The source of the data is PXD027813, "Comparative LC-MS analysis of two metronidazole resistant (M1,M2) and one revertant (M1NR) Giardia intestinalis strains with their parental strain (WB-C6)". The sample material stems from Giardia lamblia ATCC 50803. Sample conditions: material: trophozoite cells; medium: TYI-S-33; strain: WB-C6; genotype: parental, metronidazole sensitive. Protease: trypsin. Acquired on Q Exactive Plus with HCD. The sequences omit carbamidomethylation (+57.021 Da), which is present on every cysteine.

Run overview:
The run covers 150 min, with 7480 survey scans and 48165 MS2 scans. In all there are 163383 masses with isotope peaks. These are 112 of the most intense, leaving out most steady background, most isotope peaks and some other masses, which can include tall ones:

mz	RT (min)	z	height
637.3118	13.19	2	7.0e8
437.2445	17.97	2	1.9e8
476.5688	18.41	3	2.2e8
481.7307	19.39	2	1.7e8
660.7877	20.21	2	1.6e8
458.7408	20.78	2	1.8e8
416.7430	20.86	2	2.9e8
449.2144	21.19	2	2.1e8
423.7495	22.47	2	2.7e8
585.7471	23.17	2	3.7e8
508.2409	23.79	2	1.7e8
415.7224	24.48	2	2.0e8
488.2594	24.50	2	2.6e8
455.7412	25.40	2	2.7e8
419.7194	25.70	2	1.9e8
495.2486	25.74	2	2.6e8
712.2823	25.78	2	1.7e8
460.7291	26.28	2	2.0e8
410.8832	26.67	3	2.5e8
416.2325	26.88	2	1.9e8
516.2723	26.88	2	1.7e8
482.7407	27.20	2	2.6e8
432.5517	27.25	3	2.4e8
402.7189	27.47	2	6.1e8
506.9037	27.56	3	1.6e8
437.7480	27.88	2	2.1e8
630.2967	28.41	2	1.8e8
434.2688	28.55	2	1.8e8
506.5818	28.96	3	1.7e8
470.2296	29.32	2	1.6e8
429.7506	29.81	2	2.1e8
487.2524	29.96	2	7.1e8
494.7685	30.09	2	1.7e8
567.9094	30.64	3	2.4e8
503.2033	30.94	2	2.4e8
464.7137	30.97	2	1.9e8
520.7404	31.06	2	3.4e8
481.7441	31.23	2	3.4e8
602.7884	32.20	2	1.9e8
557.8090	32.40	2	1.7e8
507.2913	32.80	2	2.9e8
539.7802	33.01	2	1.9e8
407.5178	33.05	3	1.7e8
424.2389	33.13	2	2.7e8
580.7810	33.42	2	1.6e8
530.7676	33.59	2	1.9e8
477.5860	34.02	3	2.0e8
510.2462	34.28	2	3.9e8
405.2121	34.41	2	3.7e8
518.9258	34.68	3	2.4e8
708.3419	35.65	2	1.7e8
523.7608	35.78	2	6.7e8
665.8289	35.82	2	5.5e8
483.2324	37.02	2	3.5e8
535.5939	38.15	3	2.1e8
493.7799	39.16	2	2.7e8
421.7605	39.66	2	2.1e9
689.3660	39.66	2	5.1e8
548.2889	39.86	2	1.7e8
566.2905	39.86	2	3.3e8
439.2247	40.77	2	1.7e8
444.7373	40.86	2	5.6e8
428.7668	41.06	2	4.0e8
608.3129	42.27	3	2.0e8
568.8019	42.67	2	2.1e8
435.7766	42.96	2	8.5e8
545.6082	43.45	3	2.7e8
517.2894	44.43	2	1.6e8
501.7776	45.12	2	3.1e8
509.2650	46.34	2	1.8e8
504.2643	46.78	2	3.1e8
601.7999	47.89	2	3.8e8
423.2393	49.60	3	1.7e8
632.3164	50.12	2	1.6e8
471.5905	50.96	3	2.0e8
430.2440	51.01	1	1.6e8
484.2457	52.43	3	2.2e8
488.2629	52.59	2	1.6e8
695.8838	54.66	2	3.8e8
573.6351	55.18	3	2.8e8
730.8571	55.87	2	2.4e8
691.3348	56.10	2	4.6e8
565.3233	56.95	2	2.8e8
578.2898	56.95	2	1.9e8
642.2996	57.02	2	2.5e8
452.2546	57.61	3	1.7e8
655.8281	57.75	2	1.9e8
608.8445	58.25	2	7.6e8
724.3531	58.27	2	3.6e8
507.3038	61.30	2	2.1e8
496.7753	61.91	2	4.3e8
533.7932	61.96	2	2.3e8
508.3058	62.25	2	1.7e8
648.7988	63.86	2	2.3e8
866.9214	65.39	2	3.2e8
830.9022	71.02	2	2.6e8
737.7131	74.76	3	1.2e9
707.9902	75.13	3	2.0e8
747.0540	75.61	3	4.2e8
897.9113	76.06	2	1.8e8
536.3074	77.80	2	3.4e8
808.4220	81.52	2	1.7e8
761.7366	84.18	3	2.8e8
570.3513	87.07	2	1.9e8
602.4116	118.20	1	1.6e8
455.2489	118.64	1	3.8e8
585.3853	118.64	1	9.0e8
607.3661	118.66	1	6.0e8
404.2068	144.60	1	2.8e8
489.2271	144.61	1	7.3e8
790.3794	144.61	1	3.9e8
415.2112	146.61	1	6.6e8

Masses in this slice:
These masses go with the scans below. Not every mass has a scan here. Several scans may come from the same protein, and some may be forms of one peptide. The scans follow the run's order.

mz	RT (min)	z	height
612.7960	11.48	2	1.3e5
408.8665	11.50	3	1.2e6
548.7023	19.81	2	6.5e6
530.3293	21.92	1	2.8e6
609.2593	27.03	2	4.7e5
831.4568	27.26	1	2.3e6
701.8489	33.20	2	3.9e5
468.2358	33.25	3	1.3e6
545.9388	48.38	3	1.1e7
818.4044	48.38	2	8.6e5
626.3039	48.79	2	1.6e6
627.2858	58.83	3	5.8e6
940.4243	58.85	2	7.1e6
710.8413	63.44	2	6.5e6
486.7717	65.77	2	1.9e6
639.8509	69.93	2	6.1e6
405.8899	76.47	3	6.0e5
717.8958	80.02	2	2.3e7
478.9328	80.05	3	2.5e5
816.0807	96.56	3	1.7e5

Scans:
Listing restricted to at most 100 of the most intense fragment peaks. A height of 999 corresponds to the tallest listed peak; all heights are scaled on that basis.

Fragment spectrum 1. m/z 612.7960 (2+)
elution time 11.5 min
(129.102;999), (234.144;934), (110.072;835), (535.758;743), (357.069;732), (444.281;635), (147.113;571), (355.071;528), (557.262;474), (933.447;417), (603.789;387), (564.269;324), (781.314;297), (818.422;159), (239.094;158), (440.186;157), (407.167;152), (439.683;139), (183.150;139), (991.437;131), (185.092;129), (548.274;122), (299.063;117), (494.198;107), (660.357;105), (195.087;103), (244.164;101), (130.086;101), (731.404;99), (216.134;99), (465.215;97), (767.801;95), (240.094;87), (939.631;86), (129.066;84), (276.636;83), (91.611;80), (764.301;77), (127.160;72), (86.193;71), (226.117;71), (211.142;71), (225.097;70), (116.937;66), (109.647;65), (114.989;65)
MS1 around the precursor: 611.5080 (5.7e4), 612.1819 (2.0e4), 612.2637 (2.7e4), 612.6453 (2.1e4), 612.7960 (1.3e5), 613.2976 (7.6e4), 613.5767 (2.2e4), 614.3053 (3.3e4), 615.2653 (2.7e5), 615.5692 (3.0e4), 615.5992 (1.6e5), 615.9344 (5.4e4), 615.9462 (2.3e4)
Top candidate: PGHDSASEPISK (confidence 99%)
Fragment annotation:
ion	m/z
imm. H	110.072
y1-H2O	129.102
y1-NH3	130.086
y1	147.113
PI-CO internal	183.150
GH internal	195.087
PI internal	211.142
y2-H2O	216.134
y2	234.144
b4	407.167
b9++	439.683
b9++ 13C	440.186
y4	444.281
b5	494.198
y10++	535.758
y11++	564.269
parent-H2O++	603.789
y6	660.357
y7	731.404
b8	781.314
y8	818.422
y9	933.447
b10	991.437

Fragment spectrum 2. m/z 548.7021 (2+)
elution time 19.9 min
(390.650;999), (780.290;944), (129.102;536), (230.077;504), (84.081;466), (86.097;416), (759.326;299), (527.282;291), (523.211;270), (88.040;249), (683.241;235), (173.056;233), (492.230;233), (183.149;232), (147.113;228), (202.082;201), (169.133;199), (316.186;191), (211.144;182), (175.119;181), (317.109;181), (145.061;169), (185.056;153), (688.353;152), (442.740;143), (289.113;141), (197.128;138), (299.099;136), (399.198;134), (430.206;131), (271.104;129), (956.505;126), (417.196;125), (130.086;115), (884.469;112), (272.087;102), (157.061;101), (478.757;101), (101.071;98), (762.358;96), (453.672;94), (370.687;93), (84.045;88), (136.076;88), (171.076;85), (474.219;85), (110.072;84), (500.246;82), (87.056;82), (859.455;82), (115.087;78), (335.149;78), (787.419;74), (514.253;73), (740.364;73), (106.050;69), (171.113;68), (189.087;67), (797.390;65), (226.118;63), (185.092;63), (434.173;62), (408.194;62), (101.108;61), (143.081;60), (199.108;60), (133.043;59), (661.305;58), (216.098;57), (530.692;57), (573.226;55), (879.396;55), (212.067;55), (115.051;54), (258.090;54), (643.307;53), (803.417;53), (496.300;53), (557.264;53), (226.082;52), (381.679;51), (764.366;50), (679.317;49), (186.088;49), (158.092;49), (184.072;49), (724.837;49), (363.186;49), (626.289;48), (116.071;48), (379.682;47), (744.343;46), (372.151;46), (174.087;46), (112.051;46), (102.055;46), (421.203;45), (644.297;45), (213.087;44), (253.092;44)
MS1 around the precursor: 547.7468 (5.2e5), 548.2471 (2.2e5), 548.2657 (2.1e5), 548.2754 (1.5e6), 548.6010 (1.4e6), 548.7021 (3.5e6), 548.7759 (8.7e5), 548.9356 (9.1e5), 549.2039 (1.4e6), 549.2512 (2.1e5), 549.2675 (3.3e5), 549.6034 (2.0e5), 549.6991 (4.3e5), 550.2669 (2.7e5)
Top candidate: DGGSPCGMCR (confidence 99%)
Fragment annotation:
ion	m/z
a1	88.040
imm. C(cam)	133.043
a2	145.061
y1-NH3	158.092
b2	173.056
y1	175.119
a3	202.082
b3-H2O	212.067
b3	230.077
a4	289.113
b4-H2O	299.099
b4	317.109
y2	335.149
y6++	390.650
y8-H2O++	453.672
y4	523.211
y5	683.241
y6	780.290

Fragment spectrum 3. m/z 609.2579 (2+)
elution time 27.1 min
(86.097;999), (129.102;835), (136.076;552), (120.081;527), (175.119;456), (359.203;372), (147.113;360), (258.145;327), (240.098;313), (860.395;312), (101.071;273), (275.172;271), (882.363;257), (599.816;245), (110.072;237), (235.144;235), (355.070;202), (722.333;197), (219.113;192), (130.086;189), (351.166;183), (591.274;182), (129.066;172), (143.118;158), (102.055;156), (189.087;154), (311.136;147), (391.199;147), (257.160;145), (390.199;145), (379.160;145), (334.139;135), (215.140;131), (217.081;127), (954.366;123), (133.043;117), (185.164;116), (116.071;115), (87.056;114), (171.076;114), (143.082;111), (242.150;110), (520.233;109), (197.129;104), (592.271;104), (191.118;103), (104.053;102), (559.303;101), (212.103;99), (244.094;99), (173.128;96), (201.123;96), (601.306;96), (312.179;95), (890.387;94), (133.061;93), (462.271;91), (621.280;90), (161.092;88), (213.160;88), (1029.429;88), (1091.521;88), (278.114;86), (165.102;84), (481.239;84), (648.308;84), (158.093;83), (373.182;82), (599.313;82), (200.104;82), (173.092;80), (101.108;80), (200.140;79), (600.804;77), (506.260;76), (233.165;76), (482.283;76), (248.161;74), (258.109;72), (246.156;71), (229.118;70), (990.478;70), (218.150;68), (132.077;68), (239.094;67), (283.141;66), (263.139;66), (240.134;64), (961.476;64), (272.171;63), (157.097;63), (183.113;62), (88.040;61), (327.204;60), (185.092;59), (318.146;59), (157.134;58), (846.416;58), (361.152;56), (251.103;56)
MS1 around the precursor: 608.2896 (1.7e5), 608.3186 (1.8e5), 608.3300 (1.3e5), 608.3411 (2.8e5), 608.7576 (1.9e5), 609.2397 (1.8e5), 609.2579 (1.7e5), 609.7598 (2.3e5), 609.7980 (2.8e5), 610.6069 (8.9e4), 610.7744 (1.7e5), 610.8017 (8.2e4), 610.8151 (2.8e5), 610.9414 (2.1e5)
Top candidate: STFCTDTTER (confidence 90%)
Fragment annotation:
ion	m/z
imm. D	88.040
imm. E	102.055
imm. F	120.081
imm. C(cam)	133.043
y1-NH3	158.093
a2	161.092
b2-H2O	171.076
y1	175.119
b2	189.087
b3-H2O	318.146
y4	506.260
y5	621.280
y6	722.333
y7	882.363
y8	1029.429

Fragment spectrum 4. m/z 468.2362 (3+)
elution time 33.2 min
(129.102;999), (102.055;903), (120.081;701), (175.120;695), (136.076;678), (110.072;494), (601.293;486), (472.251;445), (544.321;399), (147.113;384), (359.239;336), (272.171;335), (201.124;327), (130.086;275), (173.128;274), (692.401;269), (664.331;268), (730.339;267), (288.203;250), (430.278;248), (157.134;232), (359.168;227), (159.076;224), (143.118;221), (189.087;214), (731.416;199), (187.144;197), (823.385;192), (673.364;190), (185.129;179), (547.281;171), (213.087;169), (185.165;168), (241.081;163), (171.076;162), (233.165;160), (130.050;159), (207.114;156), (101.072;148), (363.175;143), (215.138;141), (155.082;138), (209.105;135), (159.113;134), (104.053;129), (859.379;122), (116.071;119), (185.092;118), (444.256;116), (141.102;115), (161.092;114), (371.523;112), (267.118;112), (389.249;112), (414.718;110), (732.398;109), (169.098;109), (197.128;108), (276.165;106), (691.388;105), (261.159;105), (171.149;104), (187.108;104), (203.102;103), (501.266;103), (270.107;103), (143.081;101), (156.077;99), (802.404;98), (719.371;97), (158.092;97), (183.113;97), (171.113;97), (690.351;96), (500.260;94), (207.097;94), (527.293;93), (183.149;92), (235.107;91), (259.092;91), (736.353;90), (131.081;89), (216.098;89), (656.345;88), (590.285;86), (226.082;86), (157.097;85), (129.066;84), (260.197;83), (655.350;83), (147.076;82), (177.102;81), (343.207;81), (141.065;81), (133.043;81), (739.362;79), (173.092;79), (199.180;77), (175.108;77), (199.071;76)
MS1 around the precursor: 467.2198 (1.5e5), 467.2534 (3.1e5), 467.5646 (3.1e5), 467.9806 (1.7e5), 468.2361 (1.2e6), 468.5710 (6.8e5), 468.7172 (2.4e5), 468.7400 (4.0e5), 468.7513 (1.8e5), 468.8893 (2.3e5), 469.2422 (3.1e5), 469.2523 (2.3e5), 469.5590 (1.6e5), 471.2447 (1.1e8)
Top candidate: RDSLEEENAALR (confidence 99%)
Fragment annotation:
ion	m/z
imm. E	102.055
y1-NH3	158.092
y1	175.120
y2	288.203
b3	359.168
y3	359.239
y4	430.278
a4	444.256
b4	472.251
y5-NH3	527.293
y5	544.321
b5	601.293
y6-H2O	655.350
y6-NH3	656.345
y6	673.364
b6	730.339
y7	802.404
b7	859.379

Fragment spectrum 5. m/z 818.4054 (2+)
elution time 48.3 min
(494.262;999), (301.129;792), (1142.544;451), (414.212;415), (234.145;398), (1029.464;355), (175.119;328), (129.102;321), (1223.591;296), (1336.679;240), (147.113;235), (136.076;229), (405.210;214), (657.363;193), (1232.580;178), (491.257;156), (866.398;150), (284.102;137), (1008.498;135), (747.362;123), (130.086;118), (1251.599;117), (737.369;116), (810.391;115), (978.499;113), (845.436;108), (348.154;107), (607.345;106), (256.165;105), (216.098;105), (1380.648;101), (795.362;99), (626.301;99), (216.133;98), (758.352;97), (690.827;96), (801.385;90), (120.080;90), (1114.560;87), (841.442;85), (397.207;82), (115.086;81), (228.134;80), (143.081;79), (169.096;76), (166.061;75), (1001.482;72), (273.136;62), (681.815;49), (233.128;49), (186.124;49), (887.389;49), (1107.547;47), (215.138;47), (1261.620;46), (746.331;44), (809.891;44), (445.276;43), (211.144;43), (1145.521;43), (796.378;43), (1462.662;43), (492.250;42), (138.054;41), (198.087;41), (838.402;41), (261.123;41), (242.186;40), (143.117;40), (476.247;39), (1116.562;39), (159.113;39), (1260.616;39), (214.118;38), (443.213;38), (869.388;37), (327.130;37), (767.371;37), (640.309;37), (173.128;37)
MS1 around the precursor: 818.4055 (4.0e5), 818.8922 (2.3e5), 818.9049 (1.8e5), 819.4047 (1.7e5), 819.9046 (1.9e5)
Top candidate: AAIEGSEHAYIPYSK (confidence 99%)
Fragment annotation:
ion	m/z
a2	115.086
y1-H2O	129.102
y1-NH3	130.086
imm. Y	136.076
b2	143.081
y1	147.113
IP internal	211.144
y2-H2O	216.133
PY-CO internal	233.128
y2	234.145
b3	256.165
PY internal	261.123
PYS internal	348.154
y3	397.207
y4-H2O	476.247
y4	494.262
y5	607.345
y11++	626.301
y12-H2O++	681.815
y12++	690.827
y13++	747.362
a8	767.371
b8	795.362
parent-NH3++	809.891
a9	838.402
y7	841.442
b9	866.398
y8	978.499
b10	1029.464
y9	1107.547
b11	1142.544
y11	1251.599
y12	1380.648

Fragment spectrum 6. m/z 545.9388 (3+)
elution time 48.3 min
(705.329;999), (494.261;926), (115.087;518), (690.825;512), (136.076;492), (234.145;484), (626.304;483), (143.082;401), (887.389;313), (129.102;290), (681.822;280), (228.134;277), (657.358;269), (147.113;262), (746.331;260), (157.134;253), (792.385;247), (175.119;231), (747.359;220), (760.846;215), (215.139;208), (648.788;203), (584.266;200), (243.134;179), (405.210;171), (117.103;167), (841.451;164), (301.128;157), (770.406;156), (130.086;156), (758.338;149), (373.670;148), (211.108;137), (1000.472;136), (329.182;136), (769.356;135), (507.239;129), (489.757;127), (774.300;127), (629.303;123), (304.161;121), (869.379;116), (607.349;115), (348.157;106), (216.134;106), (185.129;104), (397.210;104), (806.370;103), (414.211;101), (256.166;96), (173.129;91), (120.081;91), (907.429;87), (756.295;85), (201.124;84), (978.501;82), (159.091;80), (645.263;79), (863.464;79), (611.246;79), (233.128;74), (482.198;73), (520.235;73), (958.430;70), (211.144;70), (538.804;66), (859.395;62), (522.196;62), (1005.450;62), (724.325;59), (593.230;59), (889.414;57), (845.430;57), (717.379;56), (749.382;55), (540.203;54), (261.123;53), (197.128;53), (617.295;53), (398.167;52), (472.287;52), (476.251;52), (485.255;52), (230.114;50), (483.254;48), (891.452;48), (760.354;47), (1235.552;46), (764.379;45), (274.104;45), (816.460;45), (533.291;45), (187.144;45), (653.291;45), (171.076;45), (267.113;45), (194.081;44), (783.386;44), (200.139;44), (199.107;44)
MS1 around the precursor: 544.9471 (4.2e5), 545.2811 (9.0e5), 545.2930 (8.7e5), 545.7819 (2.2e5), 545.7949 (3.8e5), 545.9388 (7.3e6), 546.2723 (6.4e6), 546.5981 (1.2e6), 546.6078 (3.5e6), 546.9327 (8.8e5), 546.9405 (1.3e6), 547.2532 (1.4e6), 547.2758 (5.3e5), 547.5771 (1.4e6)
Same neutral mass as scan 5, in a different charge state and at about the same time. The peaks in common include scan 5's y3, y4, y5, y7, y8, y11++, y12++ and y13++.
Top candidate: AAIEGSEHAYIPYSK (confidence 99%)
Fragment annotation:
ion	m/z
a2	115.087
y1-H2O	129.102
y1-NH3	130.086
imm. Y	136.076
b2	143.082
y1	147.113
y3++	199.107
y2-H2O	216.134
y2	234.145
b3	256.166
EGS internal	274.104
PYS internal	348.157
y3	397.210
y4-H2O	476.251
y8++	489.757
y4	494.261
y5	607.349
y11-H2O++	617.295
y11++	626.304
y12-H2O++	681.822
y12++	690.825
y13++	747.359
y6	770.406
y7	841.451
y8	978.501

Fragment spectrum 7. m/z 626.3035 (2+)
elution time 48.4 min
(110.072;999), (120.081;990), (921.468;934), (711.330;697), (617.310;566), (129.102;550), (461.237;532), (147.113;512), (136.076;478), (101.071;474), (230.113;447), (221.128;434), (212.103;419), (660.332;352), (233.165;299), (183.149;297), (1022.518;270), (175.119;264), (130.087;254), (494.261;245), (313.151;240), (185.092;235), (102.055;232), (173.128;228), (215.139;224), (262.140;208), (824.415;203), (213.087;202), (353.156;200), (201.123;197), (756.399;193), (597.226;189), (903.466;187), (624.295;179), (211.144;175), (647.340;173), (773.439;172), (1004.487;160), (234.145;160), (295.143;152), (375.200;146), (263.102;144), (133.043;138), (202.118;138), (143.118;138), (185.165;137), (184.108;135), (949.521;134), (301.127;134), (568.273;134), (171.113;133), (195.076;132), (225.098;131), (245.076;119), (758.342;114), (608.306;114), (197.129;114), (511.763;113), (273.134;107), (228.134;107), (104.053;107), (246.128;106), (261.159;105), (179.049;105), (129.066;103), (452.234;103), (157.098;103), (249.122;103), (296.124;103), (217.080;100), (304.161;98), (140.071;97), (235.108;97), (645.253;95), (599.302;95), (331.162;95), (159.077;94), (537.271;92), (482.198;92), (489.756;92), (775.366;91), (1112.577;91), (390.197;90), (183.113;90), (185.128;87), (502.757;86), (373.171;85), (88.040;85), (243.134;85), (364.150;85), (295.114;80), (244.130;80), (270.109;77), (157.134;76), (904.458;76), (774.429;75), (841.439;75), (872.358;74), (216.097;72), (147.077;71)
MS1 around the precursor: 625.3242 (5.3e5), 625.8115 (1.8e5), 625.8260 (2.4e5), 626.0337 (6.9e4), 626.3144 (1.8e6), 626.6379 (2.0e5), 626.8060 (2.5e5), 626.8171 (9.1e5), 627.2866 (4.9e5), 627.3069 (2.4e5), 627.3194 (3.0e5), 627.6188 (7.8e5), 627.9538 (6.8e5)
Against scan 6, the neutral mass is about 384.20 Da lighter. Shared peaks include scan 6's y1, y2, y4, y7 and y8++.
Top candidate: GSEHAYIPYSK (confidence 85%)
Fragment annotation:
ion	m/z
imm. E	102.055
imm. H	110.072
y1-H2O	129.102
y1-NH3	130.087
imm. Y	136.076
y1	147.113
y2	234.145
b5	482.198
y8++	489.756
y4	494.261
b7	758.342
y7-NH3	824.415
y7	841.439

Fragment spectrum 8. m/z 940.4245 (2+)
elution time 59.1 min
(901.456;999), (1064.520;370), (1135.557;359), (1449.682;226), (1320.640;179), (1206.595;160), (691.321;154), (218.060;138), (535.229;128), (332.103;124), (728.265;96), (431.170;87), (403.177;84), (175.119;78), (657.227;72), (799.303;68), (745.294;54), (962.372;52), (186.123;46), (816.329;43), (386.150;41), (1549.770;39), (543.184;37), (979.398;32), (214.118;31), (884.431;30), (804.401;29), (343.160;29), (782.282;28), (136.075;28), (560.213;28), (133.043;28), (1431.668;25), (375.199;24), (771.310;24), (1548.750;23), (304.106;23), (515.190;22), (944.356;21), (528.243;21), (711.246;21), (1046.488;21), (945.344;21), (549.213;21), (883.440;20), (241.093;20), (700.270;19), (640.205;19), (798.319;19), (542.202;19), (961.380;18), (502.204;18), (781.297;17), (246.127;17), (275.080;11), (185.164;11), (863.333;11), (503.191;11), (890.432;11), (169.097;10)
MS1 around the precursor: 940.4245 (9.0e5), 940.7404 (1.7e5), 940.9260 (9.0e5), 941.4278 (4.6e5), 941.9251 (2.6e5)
Top candidate: GCNVENAAYPIGVCAER (confidence 99%)
Fragment annotation:
ion	m/z
imm. C(cam)	133.043
imm. Y	136.075
y1	175.119
NV-CO internal	186.123
NV internal	214.118
b2	218.060
CN internal	275.080
a3	304.106
b3	332.103
NVE internal	343.160
y3	375.199
a4	403.177
b4	431.170
CNVE internal	503.191
y4	535.229
b5-H2O	542.202
b5-NH3	543.184
b5	560.213
b6-NH3	657.227
y6	691.321
b7-NH3	728.265
b7	745.294
b8-H2O	798.319
b8-NH3	799.303
y7	804.401
b8	816.329
y8-H2O	883.440
y8-NH3	884.431
y8	901.456
b9-H2O	961.380
b9-NH3	962.372
b9	979.398
y9	1064.520
y10	1135.557
y11	1206.595
y12	1320.640
y13-H2O	1431.668
y13	1449.682
y14	1548.750

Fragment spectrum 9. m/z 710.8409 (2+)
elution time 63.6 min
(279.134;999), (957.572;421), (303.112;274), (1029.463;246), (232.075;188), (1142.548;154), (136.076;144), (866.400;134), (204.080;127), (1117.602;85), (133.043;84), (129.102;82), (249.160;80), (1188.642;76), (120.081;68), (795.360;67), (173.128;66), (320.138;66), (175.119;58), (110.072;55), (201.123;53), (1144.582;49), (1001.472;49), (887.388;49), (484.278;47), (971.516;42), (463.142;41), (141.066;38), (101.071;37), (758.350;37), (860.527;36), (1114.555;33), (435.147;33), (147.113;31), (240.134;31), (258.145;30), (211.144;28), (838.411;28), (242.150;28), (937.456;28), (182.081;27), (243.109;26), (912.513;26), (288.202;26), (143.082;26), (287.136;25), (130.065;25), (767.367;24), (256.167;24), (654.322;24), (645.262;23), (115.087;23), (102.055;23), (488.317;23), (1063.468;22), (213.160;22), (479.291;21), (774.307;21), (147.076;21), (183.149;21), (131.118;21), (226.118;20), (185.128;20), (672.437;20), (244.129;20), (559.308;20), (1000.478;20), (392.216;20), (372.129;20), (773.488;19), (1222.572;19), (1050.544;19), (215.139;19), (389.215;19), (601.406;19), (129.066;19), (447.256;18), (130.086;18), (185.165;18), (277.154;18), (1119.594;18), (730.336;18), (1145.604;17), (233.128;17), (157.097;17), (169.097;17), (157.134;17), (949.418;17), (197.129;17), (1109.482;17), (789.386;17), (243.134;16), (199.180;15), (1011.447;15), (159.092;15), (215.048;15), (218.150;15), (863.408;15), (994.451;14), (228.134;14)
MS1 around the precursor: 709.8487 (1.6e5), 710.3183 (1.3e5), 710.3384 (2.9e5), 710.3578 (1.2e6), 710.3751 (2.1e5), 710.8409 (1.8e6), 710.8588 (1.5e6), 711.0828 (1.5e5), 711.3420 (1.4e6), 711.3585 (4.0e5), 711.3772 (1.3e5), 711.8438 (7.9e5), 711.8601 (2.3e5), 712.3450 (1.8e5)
Compared with scan 6, the neutral mass is about 215.13 Da lighter. Recurring here: that scan's b2 and b3. Shifted by that mass: scan 6's y3 to 182.081 (y1 here), y4 to 279.134 (y2 here), y5 to 392.216 (y3 here).
Top candidate: AAIEGSEHAYIPY (confidence 99%)
Fragment annotation:
ion	m/z
imm. E	102.055
imm. H	110.072
a2	115.087
imm. Y	136.076
b2	143.082
y1	182.081
b3	256.167
y2	279.134
y3	392.216
a8	767.367
b8	795.360
a9	838.411
b9	866.400
a10	1001.472
b10-H2O	1011.447
b10	1029.463
a11	1114.555
b11	1142.548

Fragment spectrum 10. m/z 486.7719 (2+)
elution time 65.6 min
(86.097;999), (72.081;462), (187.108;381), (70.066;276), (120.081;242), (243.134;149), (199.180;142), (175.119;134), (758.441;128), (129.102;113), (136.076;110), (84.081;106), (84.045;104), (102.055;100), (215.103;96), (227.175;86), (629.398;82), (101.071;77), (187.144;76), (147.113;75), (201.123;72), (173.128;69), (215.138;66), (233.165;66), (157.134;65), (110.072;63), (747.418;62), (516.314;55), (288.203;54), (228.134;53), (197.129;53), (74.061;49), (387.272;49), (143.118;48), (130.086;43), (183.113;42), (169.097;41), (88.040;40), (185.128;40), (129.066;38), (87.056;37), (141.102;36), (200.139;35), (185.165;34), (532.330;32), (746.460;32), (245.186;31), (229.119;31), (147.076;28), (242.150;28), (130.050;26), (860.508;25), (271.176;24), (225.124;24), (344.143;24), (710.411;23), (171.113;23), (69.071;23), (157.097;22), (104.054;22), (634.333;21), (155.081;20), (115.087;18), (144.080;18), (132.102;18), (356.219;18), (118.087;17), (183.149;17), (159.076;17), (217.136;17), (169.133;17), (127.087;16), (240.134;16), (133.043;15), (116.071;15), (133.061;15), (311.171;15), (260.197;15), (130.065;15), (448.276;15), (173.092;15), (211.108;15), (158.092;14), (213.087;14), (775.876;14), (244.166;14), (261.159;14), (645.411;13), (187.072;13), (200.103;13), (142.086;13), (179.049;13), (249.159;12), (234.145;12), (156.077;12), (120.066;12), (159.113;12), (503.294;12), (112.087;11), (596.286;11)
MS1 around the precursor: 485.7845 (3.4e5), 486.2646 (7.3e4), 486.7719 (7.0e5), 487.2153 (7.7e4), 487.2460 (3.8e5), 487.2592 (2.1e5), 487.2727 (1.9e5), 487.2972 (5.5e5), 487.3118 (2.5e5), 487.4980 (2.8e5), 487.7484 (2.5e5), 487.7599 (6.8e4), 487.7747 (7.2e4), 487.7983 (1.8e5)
Top candidate: DVELEVLR (confidence 99%)
Fragment annotation:
ion	m/z
imm. V	72.081
imm. E-H2O	84.045
imm. L/I	86.097
a1	88.040
imm. E	102.055
imm. R-NH3	112.087
y1-NH3	158.092
y1	175.119
a2	187.108
VE-CO internal	201.123
VE-H2O internal	211.108
b2	215.103
EL-CO internal	215.138
EL-H2O internal	225.124
VE internal	229.119
EL internal	243.134
y2-NH3	271.176
y2	288.203
b3	344.143
y3	387.272
y4	516.314
y5	629.398
y6	758.441

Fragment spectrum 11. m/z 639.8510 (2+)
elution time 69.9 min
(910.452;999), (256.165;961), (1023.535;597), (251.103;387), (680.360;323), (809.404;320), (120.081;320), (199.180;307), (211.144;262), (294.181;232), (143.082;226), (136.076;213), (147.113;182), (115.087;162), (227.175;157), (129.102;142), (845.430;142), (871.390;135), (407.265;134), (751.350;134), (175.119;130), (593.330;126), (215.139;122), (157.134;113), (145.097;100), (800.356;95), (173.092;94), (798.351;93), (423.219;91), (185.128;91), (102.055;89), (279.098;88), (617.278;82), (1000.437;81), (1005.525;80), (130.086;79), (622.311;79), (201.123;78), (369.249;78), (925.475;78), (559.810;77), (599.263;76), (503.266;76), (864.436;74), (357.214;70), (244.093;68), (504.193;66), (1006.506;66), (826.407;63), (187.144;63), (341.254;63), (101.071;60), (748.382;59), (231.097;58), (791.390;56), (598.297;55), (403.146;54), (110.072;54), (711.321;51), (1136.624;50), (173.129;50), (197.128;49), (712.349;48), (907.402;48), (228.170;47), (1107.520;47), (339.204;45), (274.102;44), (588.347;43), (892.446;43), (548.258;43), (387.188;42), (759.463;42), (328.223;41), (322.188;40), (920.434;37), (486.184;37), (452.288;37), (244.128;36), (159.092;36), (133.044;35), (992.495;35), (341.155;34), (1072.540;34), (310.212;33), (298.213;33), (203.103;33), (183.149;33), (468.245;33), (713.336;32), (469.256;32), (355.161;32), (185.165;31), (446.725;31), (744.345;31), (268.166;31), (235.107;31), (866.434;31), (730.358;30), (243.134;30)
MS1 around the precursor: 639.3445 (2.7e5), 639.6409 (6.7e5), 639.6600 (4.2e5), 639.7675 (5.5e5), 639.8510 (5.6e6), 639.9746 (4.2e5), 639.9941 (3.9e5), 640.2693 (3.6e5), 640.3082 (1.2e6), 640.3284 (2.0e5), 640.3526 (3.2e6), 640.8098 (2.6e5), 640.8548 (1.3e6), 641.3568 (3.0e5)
Top candidate: AAILTESGEIFK (confidence 99%)
Fragment annotation:
ion	m/z
imm. E	102.055
a2	115.087
imm. F	120.081
y1-H2O	129.102
y1-NH3	130.086
b2	143.082
y1	147.113
AI-CO internal	157.134
AI internal	185.128
LT-CO internal	187.144
LT-H2O internal	197.128
IL-CO internal	199.180
TE-CO internal	203.103
LT internal	215.139
IL internal	227.175
a3	228.170
TE internal	231.097
EI internal	243.134
b3	256.165
ESG internal	274.102
y2	294.181
AIL internal	298.213
ILT-H2O internal	310.212
ILT internal	328.223
a4	341.254
b4	369.249
SGEI internal	387.188
ESGE internal	403.146
y3	407.265
y8-H2O++	446.725
b5-H2O	452.288
y9-H2O++	503.266
y10-H2O++	559.810
y5	593.330
y6	680.360
y7-H2O	791.390
y7	809.404
y8-H2O	892.446
y8	910.452
y9-H2O	1005.525
y9-NH3	1006.506
y9	1023.535
y10	1136.624

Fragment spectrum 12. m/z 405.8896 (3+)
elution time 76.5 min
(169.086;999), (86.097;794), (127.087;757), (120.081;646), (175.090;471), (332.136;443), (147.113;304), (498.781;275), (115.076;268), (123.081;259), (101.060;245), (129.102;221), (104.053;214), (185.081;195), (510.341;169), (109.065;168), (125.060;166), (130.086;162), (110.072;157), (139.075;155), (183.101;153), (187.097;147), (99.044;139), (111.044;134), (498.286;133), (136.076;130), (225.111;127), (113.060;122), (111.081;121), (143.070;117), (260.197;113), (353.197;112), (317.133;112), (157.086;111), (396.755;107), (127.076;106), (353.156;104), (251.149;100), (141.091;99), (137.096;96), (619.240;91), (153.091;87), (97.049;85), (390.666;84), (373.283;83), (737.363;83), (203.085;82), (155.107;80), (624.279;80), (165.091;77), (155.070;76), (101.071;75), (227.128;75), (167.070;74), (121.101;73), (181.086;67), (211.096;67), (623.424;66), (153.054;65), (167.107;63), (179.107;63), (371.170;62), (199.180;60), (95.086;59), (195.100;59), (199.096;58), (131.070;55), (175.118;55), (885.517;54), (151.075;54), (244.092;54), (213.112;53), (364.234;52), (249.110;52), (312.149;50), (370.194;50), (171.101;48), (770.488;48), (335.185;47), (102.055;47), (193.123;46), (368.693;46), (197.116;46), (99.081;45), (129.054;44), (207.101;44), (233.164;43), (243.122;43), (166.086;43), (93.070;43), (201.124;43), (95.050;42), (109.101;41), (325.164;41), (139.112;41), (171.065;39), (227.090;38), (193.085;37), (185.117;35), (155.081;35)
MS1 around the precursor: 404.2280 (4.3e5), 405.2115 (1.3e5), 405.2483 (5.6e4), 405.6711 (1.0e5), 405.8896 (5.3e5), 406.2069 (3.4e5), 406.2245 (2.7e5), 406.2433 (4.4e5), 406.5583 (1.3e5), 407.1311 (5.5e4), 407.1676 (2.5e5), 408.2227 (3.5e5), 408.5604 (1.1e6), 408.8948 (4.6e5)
Top candidate: AMQDFIHLIK (confidence 99%)
Fragment annotation:
ion	m/z
imm. L/I	86.097
imm. Q	101.071
imm. M	104.053
imm. H	110.072
imm. F	120.081
y1-H2O	129.102
y1-NH3	130.086
y1	147.113
a2	175.090
b2	203.085
y2	260.197
IHL internal	364.234
y3	373.283
y8-H2O++	498.286
y8-NH3++	498.781
y4	510.341
y5	623.424
y6	770.488
y7	885.517

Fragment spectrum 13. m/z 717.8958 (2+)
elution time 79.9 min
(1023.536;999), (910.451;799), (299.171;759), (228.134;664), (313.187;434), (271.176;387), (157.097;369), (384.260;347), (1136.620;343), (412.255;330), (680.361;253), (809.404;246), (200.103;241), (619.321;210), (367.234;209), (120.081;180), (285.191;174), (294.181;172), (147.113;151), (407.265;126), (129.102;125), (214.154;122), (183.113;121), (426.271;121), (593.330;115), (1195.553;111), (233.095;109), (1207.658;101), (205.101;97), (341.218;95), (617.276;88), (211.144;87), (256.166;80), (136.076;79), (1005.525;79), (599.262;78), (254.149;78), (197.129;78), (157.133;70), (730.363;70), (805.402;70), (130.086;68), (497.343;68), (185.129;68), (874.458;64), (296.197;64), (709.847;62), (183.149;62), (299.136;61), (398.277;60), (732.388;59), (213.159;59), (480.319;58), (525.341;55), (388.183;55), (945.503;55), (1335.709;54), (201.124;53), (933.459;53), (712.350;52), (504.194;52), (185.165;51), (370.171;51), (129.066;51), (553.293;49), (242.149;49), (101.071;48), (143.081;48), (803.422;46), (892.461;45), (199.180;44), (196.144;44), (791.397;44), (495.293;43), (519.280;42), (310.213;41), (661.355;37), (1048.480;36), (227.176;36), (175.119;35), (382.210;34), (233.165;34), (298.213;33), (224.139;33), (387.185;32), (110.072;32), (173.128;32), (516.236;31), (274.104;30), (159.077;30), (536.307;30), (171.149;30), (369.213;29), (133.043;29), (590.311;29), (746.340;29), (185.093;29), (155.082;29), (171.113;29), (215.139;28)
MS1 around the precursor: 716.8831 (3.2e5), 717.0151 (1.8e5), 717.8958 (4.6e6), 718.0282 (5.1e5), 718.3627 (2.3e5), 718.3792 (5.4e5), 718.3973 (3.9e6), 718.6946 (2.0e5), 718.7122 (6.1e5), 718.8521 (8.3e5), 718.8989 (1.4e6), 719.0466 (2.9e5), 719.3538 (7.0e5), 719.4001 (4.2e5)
Against scan 11, the neutral mass is about 156.09 Da heavier. The peaks in common include scan 11's y2, y3, y5, y6, y7, y8, y9 and y10. Moved by the same mass: that scan's b2 to 299.171 (b4 here), b3 to 412.255 (b5 here), b4 to 525.341 (b6 here).
Top candidate: VGAAILTESGEIFK (confidence 99%)
Fragment annotation:
ion	m/z
GA-CO internal	101.071
imm. F	120.081
GA internal	129.066
a2	129.102
y1-NH3	130.086
AA internal	143.081
y1	147.113
b2	157.097
AI-CO internal	157.133
AI internal	185.129
LT-H2O internal	197.129
IL-CO internal	199.180
GAA internal	200.103
LT internal	215.139
IL internal	227.176
b3	228.134
AAI internal	256.166
a4	271.176
ESG internal	274.104
y2	294.181
AIL internal	298.213
b4	299.171
GAAI internal	313.187
a5	384.260
SGEI internal	387.185
y3	407.265
b5	412.255
a6	497.343
y4-NH3	519.280
b6	525.341
y4	536.307
y5	593.330
y6	680.361
y7-H2O	791.397
y7	809.404
y8	910.451
y9-H2O	1005.525
y9	1023.536
y10	1136.620
y11	1207.658
y13	1335.709
Apparently also in the isolation window: QIFDQWPYSPR [z=2] - y1 175.119, b2 242.149, y5 619.321, y6 805.402, y7 933.459, y8 1048.480, y9 1195.553

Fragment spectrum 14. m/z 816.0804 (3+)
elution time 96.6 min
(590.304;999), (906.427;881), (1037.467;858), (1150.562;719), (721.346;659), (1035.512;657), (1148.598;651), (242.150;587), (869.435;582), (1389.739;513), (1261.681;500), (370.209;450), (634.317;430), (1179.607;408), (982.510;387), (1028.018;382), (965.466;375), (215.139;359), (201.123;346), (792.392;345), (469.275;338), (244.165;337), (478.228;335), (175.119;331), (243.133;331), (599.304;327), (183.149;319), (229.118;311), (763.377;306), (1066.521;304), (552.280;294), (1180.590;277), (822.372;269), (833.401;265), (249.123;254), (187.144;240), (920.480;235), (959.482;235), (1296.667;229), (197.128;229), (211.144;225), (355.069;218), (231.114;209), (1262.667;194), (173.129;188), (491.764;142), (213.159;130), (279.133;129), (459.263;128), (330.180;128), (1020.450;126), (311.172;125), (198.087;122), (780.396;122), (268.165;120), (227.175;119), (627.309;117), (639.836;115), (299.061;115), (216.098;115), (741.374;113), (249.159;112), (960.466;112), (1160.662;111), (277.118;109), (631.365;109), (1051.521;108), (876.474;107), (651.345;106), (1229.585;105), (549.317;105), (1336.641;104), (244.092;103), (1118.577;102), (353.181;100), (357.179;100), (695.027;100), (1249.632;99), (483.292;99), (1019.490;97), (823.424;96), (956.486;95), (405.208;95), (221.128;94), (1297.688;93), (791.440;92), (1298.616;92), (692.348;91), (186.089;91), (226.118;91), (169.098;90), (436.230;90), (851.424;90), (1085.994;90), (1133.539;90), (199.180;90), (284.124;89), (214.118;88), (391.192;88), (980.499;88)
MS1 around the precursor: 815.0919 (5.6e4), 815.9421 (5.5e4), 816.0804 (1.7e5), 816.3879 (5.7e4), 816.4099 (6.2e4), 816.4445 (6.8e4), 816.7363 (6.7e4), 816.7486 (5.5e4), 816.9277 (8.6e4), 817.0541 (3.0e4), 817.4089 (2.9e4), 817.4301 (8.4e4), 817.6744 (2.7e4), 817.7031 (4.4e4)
Top candidate: LPLSNTDQLQSVIMNASGVSSER (confidence 99%)
Fragment annotation:
ion	m/z
y1	175.119
a2	183.149
ASG-H2O internal	198.087
b2	211.144
ASG internal	216.098
DQL internal	357.179
QLQ internal	370.209
y3	391.192
y4	478.228
y6	634.317
y7	721.346
b7	741.374
y15-H2O++	780.396
y8	792.392
b8-H2O	851.424
b8	869.435
y9	906.427
b9	982.510
y10-NH3	1020.450
y10	1037.467
y11-NH3	1133.539
y11	1150.562
b11-H2O	1179.607
b11-NH3	1180.590
y12	1249.632
b12	1296.667
y13	1336.641

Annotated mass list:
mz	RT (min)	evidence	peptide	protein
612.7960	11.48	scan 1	PGHDSASEPISK	Ankyrin repeat protein 1 (A8BNN3)
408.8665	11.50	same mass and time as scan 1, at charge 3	PGHDSASEPISK	Ankyrin repeat protein 1 (A8BNN3)
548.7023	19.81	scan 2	DGGSPCGMCR	Cytidine deaminase (A8B7B3)
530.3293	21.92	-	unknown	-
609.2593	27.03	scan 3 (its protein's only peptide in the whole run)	STFCTDTTER	non-specific serine/threonine protein kinase (A8BRB5) (rests on one peptide)
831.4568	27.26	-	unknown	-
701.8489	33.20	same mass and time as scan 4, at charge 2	RDSLEEENAALR	Ankyrin repeat protein 1 (A8BNN3)
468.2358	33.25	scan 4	RDSLEEENAALR	Ankyrin repeat protein 1 (A8BNN3)
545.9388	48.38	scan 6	AAIEGSEHAYIPYSK	Cytidine deaminase (A8B7B3)
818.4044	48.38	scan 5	AAIEGSEHAYIPYSK	Cytidine deaminase (A8B7B3)
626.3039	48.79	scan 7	GSEHAYIPYSK	Cytidine deaminase (A8B7B3)
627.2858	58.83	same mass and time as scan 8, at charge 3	GCNVENAAYPIGVCAER	Cytidine deaminase (A8B7B3)
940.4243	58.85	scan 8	GCNVENAAYPIGVCAER	Cytidine deaminase (A8B7B3)
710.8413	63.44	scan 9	AAIEGSEHAYIPY	Cytidine deaminase (A8B7B3)
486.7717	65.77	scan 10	DVELEVLR	Ankyrin repeat protein 1 (A8BNN3)
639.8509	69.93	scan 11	AAILTESGEIFK	Cytidine deaminase (A8B7B3)
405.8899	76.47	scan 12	AMQDFIHLIK	Ankyrin repeat protein 1 (A8BNN3)
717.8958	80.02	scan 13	VGAAILTESGEIFK	Cytidine deaminase (A8B7B3)
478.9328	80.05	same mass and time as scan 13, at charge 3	VGAAILTESGEIFK	Cytidine deaminase (A8B7B3)
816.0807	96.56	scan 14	LPLSNTDQLQSVIMNASGVSSER	Ankyrin repeat protein 1 (A8BNN3)

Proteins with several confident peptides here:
- Scans 1, 4, 10, 12 and 14: 5 peptides of Ankyrin repeat protein 1 (GL50803_006007, A8BNN3). These scans cover residues 48-57, 231-253, 297-308, 392-403 and 441-448 of its 1015 residues.
- Scans 2, 5, 6, 7, 8, 9, 11 and 13: 7 peptides of Cytidine deaminase (GL50803_002101, A8B7B3). These scans cover residues 14-28, 31-61 and 84-93 of its 134 residues.